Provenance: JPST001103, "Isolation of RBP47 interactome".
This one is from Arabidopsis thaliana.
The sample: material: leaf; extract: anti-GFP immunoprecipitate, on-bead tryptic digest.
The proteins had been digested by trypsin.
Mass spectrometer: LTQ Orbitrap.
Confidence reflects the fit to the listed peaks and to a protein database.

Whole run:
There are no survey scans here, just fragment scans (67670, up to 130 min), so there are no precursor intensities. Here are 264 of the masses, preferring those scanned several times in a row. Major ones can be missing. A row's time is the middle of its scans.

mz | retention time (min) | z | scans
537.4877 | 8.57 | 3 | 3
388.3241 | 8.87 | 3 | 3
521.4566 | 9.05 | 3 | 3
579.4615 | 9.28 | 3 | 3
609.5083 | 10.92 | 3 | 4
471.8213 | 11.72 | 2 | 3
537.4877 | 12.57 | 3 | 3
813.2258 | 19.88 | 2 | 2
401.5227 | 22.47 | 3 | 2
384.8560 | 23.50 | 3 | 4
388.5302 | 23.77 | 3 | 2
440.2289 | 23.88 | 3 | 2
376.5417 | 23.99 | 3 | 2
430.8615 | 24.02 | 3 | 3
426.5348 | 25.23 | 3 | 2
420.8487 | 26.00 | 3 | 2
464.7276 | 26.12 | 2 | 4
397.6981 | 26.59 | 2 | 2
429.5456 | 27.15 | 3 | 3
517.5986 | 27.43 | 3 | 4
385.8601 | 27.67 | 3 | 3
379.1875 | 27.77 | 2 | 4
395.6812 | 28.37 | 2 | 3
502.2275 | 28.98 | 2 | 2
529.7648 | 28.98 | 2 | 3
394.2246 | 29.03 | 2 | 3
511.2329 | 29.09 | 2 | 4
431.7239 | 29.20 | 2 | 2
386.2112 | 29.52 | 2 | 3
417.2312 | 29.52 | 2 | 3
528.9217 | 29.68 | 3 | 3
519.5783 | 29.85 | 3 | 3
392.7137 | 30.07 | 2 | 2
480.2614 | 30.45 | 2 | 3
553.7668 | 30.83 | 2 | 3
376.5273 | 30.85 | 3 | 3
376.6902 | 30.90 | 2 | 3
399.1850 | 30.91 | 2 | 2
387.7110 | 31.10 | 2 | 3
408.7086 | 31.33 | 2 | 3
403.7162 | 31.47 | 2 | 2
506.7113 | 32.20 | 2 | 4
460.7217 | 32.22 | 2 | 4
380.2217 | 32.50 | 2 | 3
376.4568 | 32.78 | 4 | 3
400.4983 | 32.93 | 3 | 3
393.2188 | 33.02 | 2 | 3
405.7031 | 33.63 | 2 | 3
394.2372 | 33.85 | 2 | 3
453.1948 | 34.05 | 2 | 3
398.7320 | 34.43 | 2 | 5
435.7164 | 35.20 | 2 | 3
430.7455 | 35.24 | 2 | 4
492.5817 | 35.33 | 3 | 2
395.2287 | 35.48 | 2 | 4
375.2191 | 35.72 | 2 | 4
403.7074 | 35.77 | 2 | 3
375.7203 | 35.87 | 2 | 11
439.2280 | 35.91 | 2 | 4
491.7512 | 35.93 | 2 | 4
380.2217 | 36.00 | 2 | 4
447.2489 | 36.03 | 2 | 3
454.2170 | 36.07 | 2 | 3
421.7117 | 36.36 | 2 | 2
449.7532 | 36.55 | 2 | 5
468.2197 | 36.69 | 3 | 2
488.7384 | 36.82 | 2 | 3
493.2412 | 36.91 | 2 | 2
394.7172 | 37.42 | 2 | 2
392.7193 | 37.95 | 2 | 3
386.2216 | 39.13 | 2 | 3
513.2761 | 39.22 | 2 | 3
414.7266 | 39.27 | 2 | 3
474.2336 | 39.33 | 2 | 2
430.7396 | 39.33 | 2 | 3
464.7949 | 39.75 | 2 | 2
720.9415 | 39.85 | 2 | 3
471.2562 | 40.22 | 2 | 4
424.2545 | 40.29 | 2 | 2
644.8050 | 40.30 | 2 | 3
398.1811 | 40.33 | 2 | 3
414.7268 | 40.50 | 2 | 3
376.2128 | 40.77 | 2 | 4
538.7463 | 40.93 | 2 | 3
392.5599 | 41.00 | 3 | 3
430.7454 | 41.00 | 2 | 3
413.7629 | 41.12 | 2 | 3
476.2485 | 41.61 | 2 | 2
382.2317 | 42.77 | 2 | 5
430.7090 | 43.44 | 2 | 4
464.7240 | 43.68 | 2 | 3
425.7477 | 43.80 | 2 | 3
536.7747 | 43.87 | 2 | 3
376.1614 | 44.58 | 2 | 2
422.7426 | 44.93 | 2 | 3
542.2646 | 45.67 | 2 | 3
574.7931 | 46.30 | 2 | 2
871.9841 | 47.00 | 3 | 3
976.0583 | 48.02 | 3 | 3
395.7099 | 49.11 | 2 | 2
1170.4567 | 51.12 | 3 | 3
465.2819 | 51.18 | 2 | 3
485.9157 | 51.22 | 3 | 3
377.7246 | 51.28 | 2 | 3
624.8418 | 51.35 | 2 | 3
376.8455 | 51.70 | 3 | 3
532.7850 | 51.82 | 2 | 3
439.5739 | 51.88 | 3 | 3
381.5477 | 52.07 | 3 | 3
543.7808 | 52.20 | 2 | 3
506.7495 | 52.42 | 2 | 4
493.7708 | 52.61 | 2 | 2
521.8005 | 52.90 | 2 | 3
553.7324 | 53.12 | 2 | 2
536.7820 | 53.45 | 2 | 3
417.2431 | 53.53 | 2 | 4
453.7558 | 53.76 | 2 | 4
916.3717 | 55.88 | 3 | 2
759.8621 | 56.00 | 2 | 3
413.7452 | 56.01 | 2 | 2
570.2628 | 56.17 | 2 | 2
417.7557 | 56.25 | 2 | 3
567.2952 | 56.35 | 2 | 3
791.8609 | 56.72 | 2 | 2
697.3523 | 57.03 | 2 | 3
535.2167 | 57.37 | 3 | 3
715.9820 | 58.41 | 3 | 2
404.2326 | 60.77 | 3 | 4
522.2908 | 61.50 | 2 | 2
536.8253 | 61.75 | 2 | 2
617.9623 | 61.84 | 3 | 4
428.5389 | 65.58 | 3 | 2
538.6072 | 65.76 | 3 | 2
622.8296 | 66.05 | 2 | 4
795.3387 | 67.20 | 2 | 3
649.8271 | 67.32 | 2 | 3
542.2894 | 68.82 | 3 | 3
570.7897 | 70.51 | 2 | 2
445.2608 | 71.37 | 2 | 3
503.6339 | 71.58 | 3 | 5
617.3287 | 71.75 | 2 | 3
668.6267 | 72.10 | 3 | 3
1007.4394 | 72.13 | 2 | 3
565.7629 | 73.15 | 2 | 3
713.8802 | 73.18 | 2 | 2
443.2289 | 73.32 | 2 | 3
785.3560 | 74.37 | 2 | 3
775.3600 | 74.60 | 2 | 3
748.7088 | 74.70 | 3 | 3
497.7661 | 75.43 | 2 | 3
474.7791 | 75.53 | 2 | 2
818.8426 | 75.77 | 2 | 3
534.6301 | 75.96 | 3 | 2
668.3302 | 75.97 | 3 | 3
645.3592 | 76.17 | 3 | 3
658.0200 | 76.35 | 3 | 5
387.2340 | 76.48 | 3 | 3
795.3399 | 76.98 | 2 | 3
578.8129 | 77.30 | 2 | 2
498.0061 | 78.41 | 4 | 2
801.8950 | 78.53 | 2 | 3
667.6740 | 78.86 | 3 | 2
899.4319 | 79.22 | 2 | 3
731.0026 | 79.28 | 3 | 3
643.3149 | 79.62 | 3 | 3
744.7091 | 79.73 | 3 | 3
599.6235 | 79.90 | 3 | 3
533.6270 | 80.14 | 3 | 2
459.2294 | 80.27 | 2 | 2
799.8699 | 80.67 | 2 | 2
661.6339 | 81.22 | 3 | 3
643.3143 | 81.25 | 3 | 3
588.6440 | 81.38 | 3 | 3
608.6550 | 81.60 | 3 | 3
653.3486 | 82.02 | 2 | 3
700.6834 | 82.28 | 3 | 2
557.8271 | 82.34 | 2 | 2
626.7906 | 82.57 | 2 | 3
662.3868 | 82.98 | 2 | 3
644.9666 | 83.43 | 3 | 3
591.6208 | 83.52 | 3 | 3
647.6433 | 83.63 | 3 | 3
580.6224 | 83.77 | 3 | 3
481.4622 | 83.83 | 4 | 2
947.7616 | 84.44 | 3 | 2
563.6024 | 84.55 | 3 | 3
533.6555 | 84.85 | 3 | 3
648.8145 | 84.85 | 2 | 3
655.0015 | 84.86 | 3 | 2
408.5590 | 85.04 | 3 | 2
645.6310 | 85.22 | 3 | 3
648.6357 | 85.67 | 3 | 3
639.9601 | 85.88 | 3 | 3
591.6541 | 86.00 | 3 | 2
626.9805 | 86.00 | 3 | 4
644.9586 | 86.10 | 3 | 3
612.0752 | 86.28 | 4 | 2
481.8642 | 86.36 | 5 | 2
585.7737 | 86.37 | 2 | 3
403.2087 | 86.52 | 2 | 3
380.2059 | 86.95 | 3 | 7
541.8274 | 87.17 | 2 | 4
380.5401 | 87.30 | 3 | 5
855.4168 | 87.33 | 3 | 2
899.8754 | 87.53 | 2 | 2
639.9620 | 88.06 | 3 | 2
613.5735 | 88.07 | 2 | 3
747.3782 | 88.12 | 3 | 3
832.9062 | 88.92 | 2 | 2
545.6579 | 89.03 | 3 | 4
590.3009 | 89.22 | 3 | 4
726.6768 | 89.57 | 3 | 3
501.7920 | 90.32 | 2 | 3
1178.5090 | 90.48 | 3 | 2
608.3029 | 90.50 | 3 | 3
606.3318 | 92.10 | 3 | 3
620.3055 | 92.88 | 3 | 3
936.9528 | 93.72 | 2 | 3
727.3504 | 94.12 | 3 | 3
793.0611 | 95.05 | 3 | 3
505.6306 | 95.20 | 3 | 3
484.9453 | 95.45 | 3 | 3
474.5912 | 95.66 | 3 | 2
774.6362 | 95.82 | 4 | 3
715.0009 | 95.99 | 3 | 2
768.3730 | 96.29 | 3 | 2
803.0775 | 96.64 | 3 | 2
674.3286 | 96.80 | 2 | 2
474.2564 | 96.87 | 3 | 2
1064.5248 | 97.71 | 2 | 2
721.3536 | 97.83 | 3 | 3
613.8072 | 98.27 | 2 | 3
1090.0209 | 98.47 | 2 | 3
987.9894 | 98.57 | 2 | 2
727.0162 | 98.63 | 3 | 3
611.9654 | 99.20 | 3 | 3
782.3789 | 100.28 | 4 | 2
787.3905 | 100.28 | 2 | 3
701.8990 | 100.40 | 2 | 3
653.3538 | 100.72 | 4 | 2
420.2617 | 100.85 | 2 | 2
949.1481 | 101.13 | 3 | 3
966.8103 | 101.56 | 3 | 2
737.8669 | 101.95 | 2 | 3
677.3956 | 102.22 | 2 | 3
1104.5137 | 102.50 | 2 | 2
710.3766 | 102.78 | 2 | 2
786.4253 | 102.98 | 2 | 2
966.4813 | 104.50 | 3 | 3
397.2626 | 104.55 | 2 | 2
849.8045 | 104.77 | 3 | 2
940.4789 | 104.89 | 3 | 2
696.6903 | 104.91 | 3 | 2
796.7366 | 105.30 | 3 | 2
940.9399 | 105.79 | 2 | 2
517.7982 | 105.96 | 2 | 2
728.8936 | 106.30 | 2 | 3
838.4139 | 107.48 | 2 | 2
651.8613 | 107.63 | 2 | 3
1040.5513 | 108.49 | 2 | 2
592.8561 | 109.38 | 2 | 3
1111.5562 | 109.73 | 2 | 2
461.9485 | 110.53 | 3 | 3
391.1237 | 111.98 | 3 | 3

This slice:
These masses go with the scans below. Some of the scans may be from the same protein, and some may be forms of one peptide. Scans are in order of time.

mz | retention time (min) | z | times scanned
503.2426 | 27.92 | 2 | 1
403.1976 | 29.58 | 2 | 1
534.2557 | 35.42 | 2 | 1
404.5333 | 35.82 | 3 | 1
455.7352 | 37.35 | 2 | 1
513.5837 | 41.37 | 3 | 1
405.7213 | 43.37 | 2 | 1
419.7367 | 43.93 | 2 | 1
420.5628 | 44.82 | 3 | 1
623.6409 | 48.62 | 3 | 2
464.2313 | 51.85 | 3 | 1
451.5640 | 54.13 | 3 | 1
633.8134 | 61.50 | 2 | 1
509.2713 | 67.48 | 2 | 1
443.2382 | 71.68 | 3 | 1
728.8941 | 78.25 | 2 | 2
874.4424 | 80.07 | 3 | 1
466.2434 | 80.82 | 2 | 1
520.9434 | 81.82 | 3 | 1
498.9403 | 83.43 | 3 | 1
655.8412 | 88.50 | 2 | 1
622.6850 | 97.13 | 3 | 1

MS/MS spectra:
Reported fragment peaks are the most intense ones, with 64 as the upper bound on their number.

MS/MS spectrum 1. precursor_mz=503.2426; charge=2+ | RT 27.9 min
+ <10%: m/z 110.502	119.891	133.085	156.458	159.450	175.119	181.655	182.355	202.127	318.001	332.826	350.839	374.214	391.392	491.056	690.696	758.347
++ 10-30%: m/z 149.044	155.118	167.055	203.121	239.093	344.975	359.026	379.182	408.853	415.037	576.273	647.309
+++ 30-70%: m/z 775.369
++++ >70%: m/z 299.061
Proposed peptides:
1. VMQASDAQR (99%)
Source protein: Importin beta-like SAD2 (SAD2, F4IRR2)
Assignments:
175.119 → y1
374.214 → y3
576.273 → y5
647.309 → y6
775.369 → y7
758.347 → y7-NH3
379.182 → y7-H2O^2
203.121 → a2

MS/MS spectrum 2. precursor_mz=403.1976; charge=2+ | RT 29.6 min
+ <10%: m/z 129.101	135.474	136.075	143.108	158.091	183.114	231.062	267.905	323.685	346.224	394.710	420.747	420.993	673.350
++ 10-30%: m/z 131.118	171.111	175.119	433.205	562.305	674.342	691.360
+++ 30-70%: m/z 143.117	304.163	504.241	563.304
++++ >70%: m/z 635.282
Proposed peptides:
1. AVMAEER (90%)
Source protein: Calponin-like domain protein (At1g20970, F4HWC3)
Assignments:
175.119 → y1
304.163 → y2
433.205 → y3
504.241 → y4
635.282 → y5
171.111 → b2
158.091 → y1-NH3
143.117 → a2

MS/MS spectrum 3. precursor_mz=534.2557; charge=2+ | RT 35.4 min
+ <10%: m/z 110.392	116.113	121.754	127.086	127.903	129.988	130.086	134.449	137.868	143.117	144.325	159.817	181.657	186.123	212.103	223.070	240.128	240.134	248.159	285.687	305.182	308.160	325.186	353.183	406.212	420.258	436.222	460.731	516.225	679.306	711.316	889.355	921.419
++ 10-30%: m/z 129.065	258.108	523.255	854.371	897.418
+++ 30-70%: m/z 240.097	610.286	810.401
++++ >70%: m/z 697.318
Proposed peptides:
1. EQISSSMGTK (99%)
Source protein: Calponin-like domain protein (At1g20970, F4HWC3)
Assignments:
248.159 → y2
305.182 → y3
436.222 → y4
523.255 → y5
610.286 → y6
697.318 → y7
810.401 → y8
258.108 → b2
130.086 → y1-NH3
679.306 → y7-H2O
460.731 → y9-H2O^2
240.097 → b2-H2O
353.183 → b3-H2O

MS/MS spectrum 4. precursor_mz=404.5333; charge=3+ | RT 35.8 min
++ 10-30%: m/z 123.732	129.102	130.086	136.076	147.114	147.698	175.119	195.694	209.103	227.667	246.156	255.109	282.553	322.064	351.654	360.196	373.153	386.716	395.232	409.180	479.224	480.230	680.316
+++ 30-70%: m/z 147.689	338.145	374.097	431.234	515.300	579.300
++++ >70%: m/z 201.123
Proposed peptides:
1. AHEAEELANAR picked at isotope +1 (99%)
Source protein: Protein WEAK CHLOROPLAST MOVEMENT UNDER BLUE LIGHT 1 (WEB1, O48724)
Assignments:
175.119 → y1
246.156 → y2
360.196 → y3
431.234 → y4
209.103 → b2
338.145 → b3
409.180 → b4

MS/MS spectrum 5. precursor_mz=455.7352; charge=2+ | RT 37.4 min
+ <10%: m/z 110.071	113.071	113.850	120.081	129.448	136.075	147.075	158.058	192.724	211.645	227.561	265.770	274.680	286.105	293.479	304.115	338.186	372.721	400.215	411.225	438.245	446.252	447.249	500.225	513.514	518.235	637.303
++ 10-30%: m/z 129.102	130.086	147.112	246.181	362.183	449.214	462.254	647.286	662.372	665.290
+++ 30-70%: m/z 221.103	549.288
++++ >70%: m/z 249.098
Proposed peptides:
1. [-17.0265]-QHISSEVK (99%)
Source protein: Calponin-like domain protein (At1g20970, F4HWC3)
Assignments:
147.112 → y1
246.181 → y2
462.254 → y4
549.288 → y5
662.372 → y6
400.215 → y7^2
249.098 → b2
362.183 → b3
449.214 → b4
665.290 → b6
129.102 → y1-H2O
130.086 → y1-NH3
518.235 → b5-H2O
647.286 → b6-H2O
221.103 → a2
286.105 → internal SSE-H2O
304.115 → internal SSE
110.071 → immonium H

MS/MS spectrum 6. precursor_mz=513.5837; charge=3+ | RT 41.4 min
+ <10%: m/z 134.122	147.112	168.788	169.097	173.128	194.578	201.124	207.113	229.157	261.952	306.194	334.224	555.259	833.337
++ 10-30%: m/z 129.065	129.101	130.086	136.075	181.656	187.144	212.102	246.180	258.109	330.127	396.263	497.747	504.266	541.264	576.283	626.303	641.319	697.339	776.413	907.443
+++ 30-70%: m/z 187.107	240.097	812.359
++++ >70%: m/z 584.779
Relative to scan 3, the neutral mass is about 471.23 Da heavier. The peaks in common include that scan's b2. Shifted by that mass: scan 3's y3 to 776.413 (y7 here), y4 to 907.443 (y8 here).
Proposed peptides:
1. EQISSSMGTKDEVK (99%)
Source protein: Calponin-like domain protein (At1g20970, F4HWC3)
Assignments:
147.112 → y1
246.180 → y2
776.413 → y7
907.443 → y8
497.747 → y9^2
541.264 → y10^2
584.779 → y11^2
641.319 → y12^2
258.109 → b2
129.101 → y1-H2O
130.086 → y1-NH3
229.157 → y2-NH3
240.097 → b2-H2O
173.128 → internal IS-CO
201.124 → internal IS

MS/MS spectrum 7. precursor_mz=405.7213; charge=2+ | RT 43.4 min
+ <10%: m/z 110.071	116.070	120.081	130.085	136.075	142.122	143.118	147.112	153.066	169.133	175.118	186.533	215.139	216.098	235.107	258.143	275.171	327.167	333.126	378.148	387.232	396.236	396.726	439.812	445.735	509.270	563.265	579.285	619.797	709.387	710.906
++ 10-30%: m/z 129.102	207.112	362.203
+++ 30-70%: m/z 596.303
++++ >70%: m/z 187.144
Proposed peptides:
1. TLSFSQK (99%)
Source protein: Uncharacterized protein F13M14.19 (F13M14.19, Q9CAF0)
Assignments:
147.112 → y1
275.171 → y2
362.203 → y3
509.270 → y4
596.303 → y5
709.387 → y6
215.139 → b2
129.102 → y1-H2O
130.085 → y1-NH3
258.143 → y2-NH3
187.144 → a2
207.112 → internal SF-CO
216.098 → internal SQ
235.107 → internal SF
120.081 → immonium F

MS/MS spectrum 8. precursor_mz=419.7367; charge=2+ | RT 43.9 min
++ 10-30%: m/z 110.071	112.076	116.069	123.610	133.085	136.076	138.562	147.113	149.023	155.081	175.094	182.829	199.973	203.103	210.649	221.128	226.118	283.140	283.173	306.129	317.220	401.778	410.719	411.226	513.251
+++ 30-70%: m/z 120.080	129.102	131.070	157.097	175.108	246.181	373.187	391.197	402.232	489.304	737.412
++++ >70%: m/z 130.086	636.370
Proposed peptides:
1. TTFATAVK (99%)
Source protein: Protein PLASTID TRANSCRIPTIONALLY ACTIVE 14 (PTAC14, Q84JF5)
Assignments:
147.113 → y1
246.181 → y2
317.220 → y3
489.304 → y5
636.370 → y6
737.412 → y7
203.103 → b2
129.102 → y1-H2O
130.086 → y1-NH3
175.108 → a2
411.226 → prec-NH3^2
391.197 → internal FATA
120.080 → immonium F

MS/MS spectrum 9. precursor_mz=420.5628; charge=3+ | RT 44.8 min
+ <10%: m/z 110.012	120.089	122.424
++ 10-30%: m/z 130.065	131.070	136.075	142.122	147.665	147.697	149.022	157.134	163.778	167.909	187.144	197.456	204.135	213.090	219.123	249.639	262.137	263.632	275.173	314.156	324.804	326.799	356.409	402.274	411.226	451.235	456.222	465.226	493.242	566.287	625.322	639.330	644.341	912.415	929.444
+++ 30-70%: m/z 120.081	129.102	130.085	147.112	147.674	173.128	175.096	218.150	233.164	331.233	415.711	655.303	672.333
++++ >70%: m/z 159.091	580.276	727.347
Proposed peptides:
1. KREEEWALAK (99%)
Source protein: Large ribosomal subunit protein uL30w (RPL7D, Q9LHP1)
Assignments:
147.112 → y1
218.150 → y2
331.233 → y3
402.274 → y4
566.287 → y9^2
672.333 → b5
929.444 → b7
465.226 → b7^2
129.102 → y1-H2O
130.085 → y1-NH3
263.632 → b4-NH3^2
655.303 → b5-NH3
912.415 → b7-NH3
456.222 → b7-H2O^2
159.091 → immonium W

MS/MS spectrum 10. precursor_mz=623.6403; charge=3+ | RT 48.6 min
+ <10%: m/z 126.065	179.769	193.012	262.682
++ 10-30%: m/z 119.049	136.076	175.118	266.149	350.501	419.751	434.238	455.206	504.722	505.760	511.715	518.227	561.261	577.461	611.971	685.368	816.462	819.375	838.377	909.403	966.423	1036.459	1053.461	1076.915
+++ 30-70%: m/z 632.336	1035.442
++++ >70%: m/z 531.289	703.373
Proposed peptides:
1. TGGLHNEEAGSLATPTSAR (99%)
Source protein: Ribosomal RNA-processing protein 17 (At1g11240, A0A654E8Y1)
Assignments:
175.118 → y1
434.238 → y4
531.289 → y5
266.149 → y5^2
632.336 → y6
703.373 → y7
816.462 → y8
838.377 → b8
909.403 → b9
455.206 → b9^2
966.423 → b10
1053.461 → b11
685.368 → y7-H2O
1035.442 → b11-H2O
518.227 → b11-H2O^2

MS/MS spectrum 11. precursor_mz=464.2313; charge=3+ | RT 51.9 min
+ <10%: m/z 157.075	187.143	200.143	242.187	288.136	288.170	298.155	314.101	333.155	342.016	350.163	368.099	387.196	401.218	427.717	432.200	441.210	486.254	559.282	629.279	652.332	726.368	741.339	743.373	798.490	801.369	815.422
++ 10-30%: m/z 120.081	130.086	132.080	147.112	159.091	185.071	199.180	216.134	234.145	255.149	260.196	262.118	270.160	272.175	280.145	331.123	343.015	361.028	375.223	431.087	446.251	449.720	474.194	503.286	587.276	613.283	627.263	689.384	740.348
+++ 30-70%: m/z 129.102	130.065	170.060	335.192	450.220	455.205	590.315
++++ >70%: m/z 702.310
Proposed peptides:
1. SDRDLDVSQDLK (99%)
Source protein: Calponin-like domain protein (At1g20970, F4HWC3)
Assignments:
147.112 → y1
260.196 → y2
375.223 → y3
503.286 → y4
590.315 → y5
689.384 → y6
652.332 → y11^2
474.194 → b4
587.276 → b5
702.310 → b6
801.369 → b7
129.102 → y1-H2O
130.086 → y1-NH3
242.187 → y2-H2O
486.254 → y4-NH3
559.282 → a5
331.123 → internal SQD

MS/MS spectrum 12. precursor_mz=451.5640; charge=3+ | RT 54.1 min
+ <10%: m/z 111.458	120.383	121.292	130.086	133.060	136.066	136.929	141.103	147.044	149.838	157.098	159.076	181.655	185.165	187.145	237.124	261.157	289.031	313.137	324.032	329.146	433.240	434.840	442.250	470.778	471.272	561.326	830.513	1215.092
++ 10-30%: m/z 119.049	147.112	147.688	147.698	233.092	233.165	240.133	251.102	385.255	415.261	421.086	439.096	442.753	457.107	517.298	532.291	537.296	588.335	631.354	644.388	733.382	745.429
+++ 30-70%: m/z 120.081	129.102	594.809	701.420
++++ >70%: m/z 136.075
Proposed peptides:
1. YDDEKLAEQLK picked at isotope +1 (99%)
Source protein: Calponin-like domain protein (At1g20970, F4HWC3)
Assignments:
147.112 → y1
517.298 → y4
588.335 → y5
701.420 → y6
415.261 → y7^2
537.296 → y9^2
594.809 → y10^2
129.102 → y1-H2O
130.086 → y1-NH3
470.778 → y8-H2O^2
471.272 → y8-NH3^2
251.102 → a2
329.146 → internal AEQ
136.075 → immonium Y

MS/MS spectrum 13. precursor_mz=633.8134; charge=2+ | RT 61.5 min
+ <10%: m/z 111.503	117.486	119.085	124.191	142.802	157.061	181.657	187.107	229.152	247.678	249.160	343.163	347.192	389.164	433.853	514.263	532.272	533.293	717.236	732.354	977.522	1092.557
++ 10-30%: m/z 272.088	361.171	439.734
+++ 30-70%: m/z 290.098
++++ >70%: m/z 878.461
Proposed peptides:
1. SSDVPFTSVAEK (90%)
Source protein: Calponin-like domain protein (At1g20970, F4HWC3)
Assignments:
347.192 → y3
533.293 → y5
878.461 → y8
439.734 → y8^2
977.522 → y9
1092.557 → y10
290.098 → b3
389.164 → b4
157.061 → b2-H2O
272.088 → b3-H2O
361.171 → a4
187.107 → internal SV
532.272 → internal PFTSV

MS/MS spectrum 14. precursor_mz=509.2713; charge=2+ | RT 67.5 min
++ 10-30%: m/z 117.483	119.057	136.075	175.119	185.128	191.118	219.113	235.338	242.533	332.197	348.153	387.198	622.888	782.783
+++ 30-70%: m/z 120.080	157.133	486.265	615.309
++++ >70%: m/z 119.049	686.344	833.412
Proposed peptides:
1. ALFAEVPDR (99%)
Source protein: Large ribosomal subunit protein bL17c (RPL17, Q9M385)
Assignments:
175.119 → y1
387.198 → y3
486.265 → y4
615.309 → y5
686.344 → y6
833.412 → y7
185.128 → b2
332.197 → b3
157.133 → a2
191.118 → internal FA-CO
219.113 → internal FA
348.153 → internal FAE
120.080 → immonium F

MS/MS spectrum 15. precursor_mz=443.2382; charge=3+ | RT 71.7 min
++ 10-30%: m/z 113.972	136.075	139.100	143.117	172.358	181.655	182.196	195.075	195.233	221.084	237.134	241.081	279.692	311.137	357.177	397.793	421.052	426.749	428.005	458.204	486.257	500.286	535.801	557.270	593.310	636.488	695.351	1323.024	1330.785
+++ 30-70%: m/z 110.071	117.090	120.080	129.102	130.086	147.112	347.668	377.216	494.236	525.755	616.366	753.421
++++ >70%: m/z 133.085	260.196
Proposed peptides:
1. QEAFVHLQDLK (99%)
Source protein: Calponin-like domain protein (At1g20970, F4HWC3)
Assignments:
147.112 → y1
260.196 → y2
616.366 → y5
753.421 → y6
377.216 → y6^2
426.749 → y7^2
500.286 → y8^2
535.801 → y9^2
129.102 → y1-H2O
130.086 → y1-NH3
486.257 → y4-NH3
241.081 → b2-NH3
311.137 → b3-H2O
458.204 → b4-H2O
557.270 → b5-H2O
347.668 → b6-H2O^2
525.755 → b9-H2O^2
237.134 → internal VH
357.177 → internal LQD
494.236 → internal HLQD
110.071 → immonium H
120.080 → immonium F

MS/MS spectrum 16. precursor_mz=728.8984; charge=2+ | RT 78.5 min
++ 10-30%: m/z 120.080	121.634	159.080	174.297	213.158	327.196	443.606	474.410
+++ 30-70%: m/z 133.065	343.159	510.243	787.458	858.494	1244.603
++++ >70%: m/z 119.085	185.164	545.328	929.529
Proposed peptides:
1. IVEDAAAELPTSLK (90%)
Source protein: Uncharacterized protein F13M14.19 (F13M14.19, Q9CAF0)
Assignments:
545.328 → y5
787.458 → y7
858.494 → y8
929.529 → y9
213.158 → b2
185.164 → a2
343.159 → internal AAAE

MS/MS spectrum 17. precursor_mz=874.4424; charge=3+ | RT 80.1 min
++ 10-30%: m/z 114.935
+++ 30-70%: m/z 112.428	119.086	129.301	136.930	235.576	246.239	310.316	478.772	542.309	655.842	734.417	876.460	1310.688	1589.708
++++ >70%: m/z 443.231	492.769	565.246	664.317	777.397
Proposed peptides:
1. LPSHALHEVVSSANDTSVIVSDDTK (90%)
Source protein: Calponin-like domain protein (At1g20970, F4HWC3)
Assignments:
565.246 → y5
664.317 → y6
777.397 → y7
876.460 → y8
443.231 → b8^2
492.769 → b9^2
542.309 → b10^2
1310.688 → b13-H2O
655.842 → b13-H2O^2

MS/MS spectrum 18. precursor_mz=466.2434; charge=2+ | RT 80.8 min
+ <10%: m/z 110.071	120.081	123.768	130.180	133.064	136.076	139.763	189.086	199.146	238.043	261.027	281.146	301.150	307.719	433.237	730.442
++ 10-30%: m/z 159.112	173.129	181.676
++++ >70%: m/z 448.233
Proposed peptides: no peptide assigned

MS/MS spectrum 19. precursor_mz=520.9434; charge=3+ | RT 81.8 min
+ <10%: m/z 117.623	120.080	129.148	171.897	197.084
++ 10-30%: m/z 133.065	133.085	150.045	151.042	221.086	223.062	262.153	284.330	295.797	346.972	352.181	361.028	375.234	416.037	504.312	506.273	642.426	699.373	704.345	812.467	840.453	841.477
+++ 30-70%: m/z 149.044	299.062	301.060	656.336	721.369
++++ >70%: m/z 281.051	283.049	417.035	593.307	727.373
Proposed peptides:
1. RQEIEALQSMISR (99%)
Source protein: Calponin-like domain protein (At1g20970, F4HWC3)
Assignments:
262.153 → y2
375.234 → y3
506.273 → y4
593.307 → y5
721.369 → y6
656.336 → b5
727.373 → b6
840.453 → b7
704.345 → y6-NH3
352.181 → y6-H2O^2
699.373 → a6
812.467 → a7

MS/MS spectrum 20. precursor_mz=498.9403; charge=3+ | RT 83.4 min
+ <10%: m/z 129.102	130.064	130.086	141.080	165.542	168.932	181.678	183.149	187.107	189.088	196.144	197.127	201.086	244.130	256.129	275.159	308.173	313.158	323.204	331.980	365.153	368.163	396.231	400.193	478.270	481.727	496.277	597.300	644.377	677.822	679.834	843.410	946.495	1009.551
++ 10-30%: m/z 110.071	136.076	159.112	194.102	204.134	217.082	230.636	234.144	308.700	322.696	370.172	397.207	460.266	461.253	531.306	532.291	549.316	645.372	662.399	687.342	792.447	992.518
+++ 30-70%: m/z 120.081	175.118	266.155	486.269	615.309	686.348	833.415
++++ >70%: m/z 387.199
Against scan 14, the neutral mass is about 477.27 Da heavier. Recurring here: that scan's y1, y3, y4, y5, y6 and y7. Shifted by that mass: scan 14's b2 to 662.399 (b6 here).
Proposed peptides:
1. QIVHALFAEVPDR (99%)
Source protein: Large ribosomal subunit protein bL17c (RPL17, Q9M385)
Assignments:
175.118 → y1
387.199 → y3
194.102 → y3^2
486.269 → y4
615.309 → y5
686.348 → y6
833.415 → y7
946.495 → y8
478.270 → b4
549.316 → b5
275.159 → b5^2
662.399 → b6
1009.551 → b9
370.172 → y3-NH3
597.300 → y5-H2O
323.204 → b3-H2O
460.266 → b4-H2O
461.253 → b4-NH3
230.636 → b4-H2O^2
531.306 → b5-H2O
532.291 → b5-NH3
266.155 → b5-H2O^2
644.377 → b6-H2O
645.372 → b6-NH3
322.696 → b6-H2O^2
792.447 → b7-NH3
396.231 → b7-H2O^2
992.518 → b9-NH3
496.277 → b9-H2O^2
197.127 → internal VP
201.086 → internal AE
308.173 → internal VHA
397.207 → internal AEVP
110.071 → immonium H
120.081 → immonium F

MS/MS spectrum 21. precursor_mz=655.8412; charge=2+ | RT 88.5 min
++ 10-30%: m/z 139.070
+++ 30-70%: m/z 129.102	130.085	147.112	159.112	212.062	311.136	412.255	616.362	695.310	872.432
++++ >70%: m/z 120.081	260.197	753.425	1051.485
Relative to scan 15, this peptide measures about 17.02 Da lighter. Shared peaks include that scan's y1, y2, y5 and y6.
Proposed peptides:
1. [-17.0265]-QEAFVHLQDLK (90%)
Source protein: Calponin-like domain protein (At1g20970, F4HWC3)
Assignments:
147.112 → y1
260.197 → y2
616.362 → y5
753.425 → y6
695.310 → b6
1051.485 → b9
129.102 → y1-H2O
130.085 → y1-NH3
120.081 → immonium F

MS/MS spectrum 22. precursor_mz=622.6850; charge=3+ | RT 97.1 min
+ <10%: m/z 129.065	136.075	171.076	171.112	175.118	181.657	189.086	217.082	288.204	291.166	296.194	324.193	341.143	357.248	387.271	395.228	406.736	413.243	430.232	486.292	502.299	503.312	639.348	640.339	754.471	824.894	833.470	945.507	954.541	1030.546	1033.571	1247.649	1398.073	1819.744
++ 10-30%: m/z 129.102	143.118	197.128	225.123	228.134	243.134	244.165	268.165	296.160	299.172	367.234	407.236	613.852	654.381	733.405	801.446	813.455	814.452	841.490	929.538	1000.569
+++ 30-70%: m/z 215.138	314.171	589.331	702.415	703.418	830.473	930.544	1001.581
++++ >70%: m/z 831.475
Proposed peptides:
1. AVKPDQPPSIVTELVSGK picked at isotope +1 (65%)
Source protein: Calponin-like domain protein (At1g20970, F4HWC3), if the peptide is right
Assignments:
291.166 → y3
503.312 → y5
733.405 → y7
613.852 → y12^2
171.112 → b2
639.348 → b6
1033.571 → b10
831.475 → b16^2
129.102 → y1-H2O
486.292 → y5-NH3
814.452 → y8-H2O
143.118 → a2

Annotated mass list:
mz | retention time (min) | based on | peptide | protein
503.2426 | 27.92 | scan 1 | VMQASDAQR | SAD2
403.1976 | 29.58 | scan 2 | AVMAEER | Calponin-like domain protein (F4HWC3)
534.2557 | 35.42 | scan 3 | EQISSSMGTK | Calponin-like domain protein (F4HWC3)
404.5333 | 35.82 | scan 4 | AHEAEELANAR picked at isotope +1 | WEB1
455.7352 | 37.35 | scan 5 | [-17.0265]-QHISSEVK | Calponin-like domain protein (F4HWC3)
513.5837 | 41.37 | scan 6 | EQISSSMGTKDEVK | Calponin-like domain protein (F4HWC3)
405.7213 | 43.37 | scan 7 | TLSFSQK | F13M14.19
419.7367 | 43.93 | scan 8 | TTFATAVK | PTAC14
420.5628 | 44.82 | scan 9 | KREEEWALAK | RPL7D
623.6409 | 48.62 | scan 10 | TGGLHNEEAGSLATPTSAR | Ribosomal RNA-processing protein 17 (A0A654E8Y1)
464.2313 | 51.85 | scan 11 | SDRDLDVSQDLK | Calponin-like domain protein (F4HWC3)
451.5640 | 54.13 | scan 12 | YDDEKLAEQLK picked at isotope +1 | Calponin-like domain protein (F4HWC3)
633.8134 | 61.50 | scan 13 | SSDVPFTSVAEK | Calponin-like domain protein (F4HWC3)
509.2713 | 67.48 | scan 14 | ALFAEVPDR | RPL17
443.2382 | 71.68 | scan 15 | QEAFVHLQDLK | Calponin-like domain protein (F4HWC3)
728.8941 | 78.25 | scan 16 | IVEDAAAELPTSLK | F13M14.19
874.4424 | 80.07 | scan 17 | LPSHALHEVVSSANDTSVIVSDDTK | Calponin-like domain protein (F4HWC3)
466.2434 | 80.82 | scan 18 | no label | -
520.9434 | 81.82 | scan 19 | RQEIEALQSMISR | Calponin-like domain protein (F4HWC3)
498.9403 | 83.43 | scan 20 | QIVHALFAEVPDR | RPL17
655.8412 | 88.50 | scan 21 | [-17.0265]-QEAFVHLQDLK | Calponin-like domain protein (F4HWC3)
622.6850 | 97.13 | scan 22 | AVKPDQPPSIVTELVSGK picked at isotope +1 (uncertain) | Calponin-like domain protein (F4HWC3), if the peptide is right

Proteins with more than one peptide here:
- Scans 2, 3, 5, 6, 11, 12, 13, 15, 17, 19 and 21: 10 peptides of Calponin-like domain protein (At1g20970, F4HWC3). These scans cover residues 219-230, 316-327, 427-434, 485-509, 793-803, 839-845, 855-867, 913-926 and 989-999 of its 1364 residues. Scan 22 may belong here too.
- Scans 7 and 16: 2 peptides of Uncharacterized protein F13M14.19 (F13M14.19, Q9CAF0). These scans cover residues 338-344 and 529-542 of its 548 residues.
- Scans 14 and 20: 2 peptides of Large ribosomal subunit protein bL17c (RPL17, Q9M385). These scans cover residues 169-181 of its 211 residues.